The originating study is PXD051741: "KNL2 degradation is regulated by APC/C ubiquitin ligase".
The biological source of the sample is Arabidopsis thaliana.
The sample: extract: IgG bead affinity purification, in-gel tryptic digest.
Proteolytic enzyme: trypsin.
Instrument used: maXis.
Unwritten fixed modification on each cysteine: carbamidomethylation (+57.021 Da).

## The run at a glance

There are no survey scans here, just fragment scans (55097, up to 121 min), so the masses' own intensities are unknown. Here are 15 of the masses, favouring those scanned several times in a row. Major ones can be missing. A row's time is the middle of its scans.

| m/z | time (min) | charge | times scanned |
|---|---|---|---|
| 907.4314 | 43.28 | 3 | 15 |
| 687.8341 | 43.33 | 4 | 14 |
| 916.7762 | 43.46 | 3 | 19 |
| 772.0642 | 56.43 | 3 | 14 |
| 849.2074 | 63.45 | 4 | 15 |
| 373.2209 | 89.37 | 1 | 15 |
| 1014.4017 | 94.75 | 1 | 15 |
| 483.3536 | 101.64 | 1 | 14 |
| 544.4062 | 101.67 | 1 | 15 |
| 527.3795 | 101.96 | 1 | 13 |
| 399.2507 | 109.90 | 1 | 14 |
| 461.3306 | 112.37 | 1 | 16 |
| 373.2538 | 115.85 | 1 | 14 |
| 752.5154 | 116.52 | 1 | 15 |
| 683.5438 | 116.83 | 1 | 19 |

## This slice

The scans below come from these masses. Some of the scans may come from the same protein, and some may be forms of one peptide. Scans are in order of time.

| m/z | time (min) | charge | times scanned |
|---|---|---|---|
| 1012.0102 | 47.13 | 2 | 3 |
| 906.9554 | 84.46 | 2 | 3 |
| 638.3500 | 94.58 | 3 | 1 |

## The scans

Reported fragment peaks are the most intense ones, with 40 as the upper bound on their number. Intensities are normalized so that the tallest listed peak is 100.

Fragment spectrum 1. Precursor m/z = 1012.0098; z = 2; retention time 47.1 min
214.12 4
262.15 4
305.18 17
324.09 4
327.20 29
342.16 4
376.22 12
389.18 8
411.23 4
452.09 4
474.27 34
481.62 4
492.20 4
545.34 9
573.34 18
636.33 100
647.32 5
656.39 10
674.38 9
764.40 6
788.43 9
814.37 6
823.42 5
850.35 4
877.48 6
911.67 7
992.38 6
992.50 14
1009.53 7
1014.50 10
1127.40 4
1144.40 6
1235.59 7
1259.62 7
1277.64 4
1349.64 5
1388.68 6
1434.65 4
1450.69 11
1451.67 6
Putative peptide: VVQFVTNNEDLQPYAASK
Probability: 0.99
Identified fragments:
305.18	y3
327.20	b3
376.22	y4
389.18	internal QPY
474.27	b4
545.34	a5
573.34	b5
636.33	y6
674.38	b6
764.40	y7
788.43	b7
877.48	y8
992.50	y9
1014.50	b9-NH3
1235.59	y11
1259.62	b11
1349.64	y12
1450.69	y13

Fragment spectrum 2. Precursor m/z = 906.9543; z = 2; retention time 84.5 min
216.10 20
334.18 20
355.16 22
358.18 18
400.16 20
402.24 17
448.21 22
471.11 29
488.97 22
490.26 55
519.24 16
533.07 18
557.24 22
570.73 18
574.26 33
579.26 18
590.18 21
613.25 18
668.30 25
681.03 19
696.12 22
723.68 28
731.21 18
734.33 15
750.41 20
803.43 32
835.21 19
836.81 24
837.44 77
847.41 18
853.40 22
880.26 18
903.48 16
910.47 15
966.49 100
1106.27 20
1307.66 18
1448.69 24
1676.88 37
Putative peptide: GYLDGDLIESFLDLSR
Probability: 0.90
Identified fragments:
334.18	b3
490.26	y4
734.33	b7
750.41	y6
837.44	y7
847.41	b8
966.49	y8
1307.66	y11

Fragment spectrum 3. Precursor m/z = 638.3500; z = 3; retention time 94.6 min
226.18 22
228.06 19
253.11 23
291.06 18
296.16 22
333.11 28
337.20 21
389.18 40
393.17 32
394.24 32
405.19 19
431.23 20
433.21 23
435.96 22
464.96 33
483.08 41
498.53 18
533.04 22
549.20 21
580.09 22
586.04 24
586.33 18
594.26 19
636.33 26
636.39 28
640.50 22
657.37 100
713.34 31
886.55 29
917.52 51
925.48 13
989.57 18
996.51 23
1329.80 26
Putative peptide: SPNPVM[Oxidation]ALVAFLASAVGPR
Probability: 0.90
Identified fragments:
431.23	internal VM[Oxidation]AL
586.33	y6
657.37	y7
713.34	b7
917.52	y9
925.48	b9
996.51	b10

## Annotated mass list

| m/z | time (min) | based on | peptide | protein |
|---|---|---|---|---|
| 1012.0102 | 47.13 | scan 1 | VVQFVTNNEDLQPYAASK | ALPHA-ADR (or a close relative) |
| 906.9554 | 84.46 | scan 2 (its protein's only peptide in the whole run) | GYLDGDLIESFLDLSR | DDB1B (rests on one peptide) |
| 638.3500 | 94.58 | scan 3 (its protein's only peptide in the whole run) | SPNPVM[Oxidation]ALVAFLASAVGPR | SWI3C (rests on one peptide) |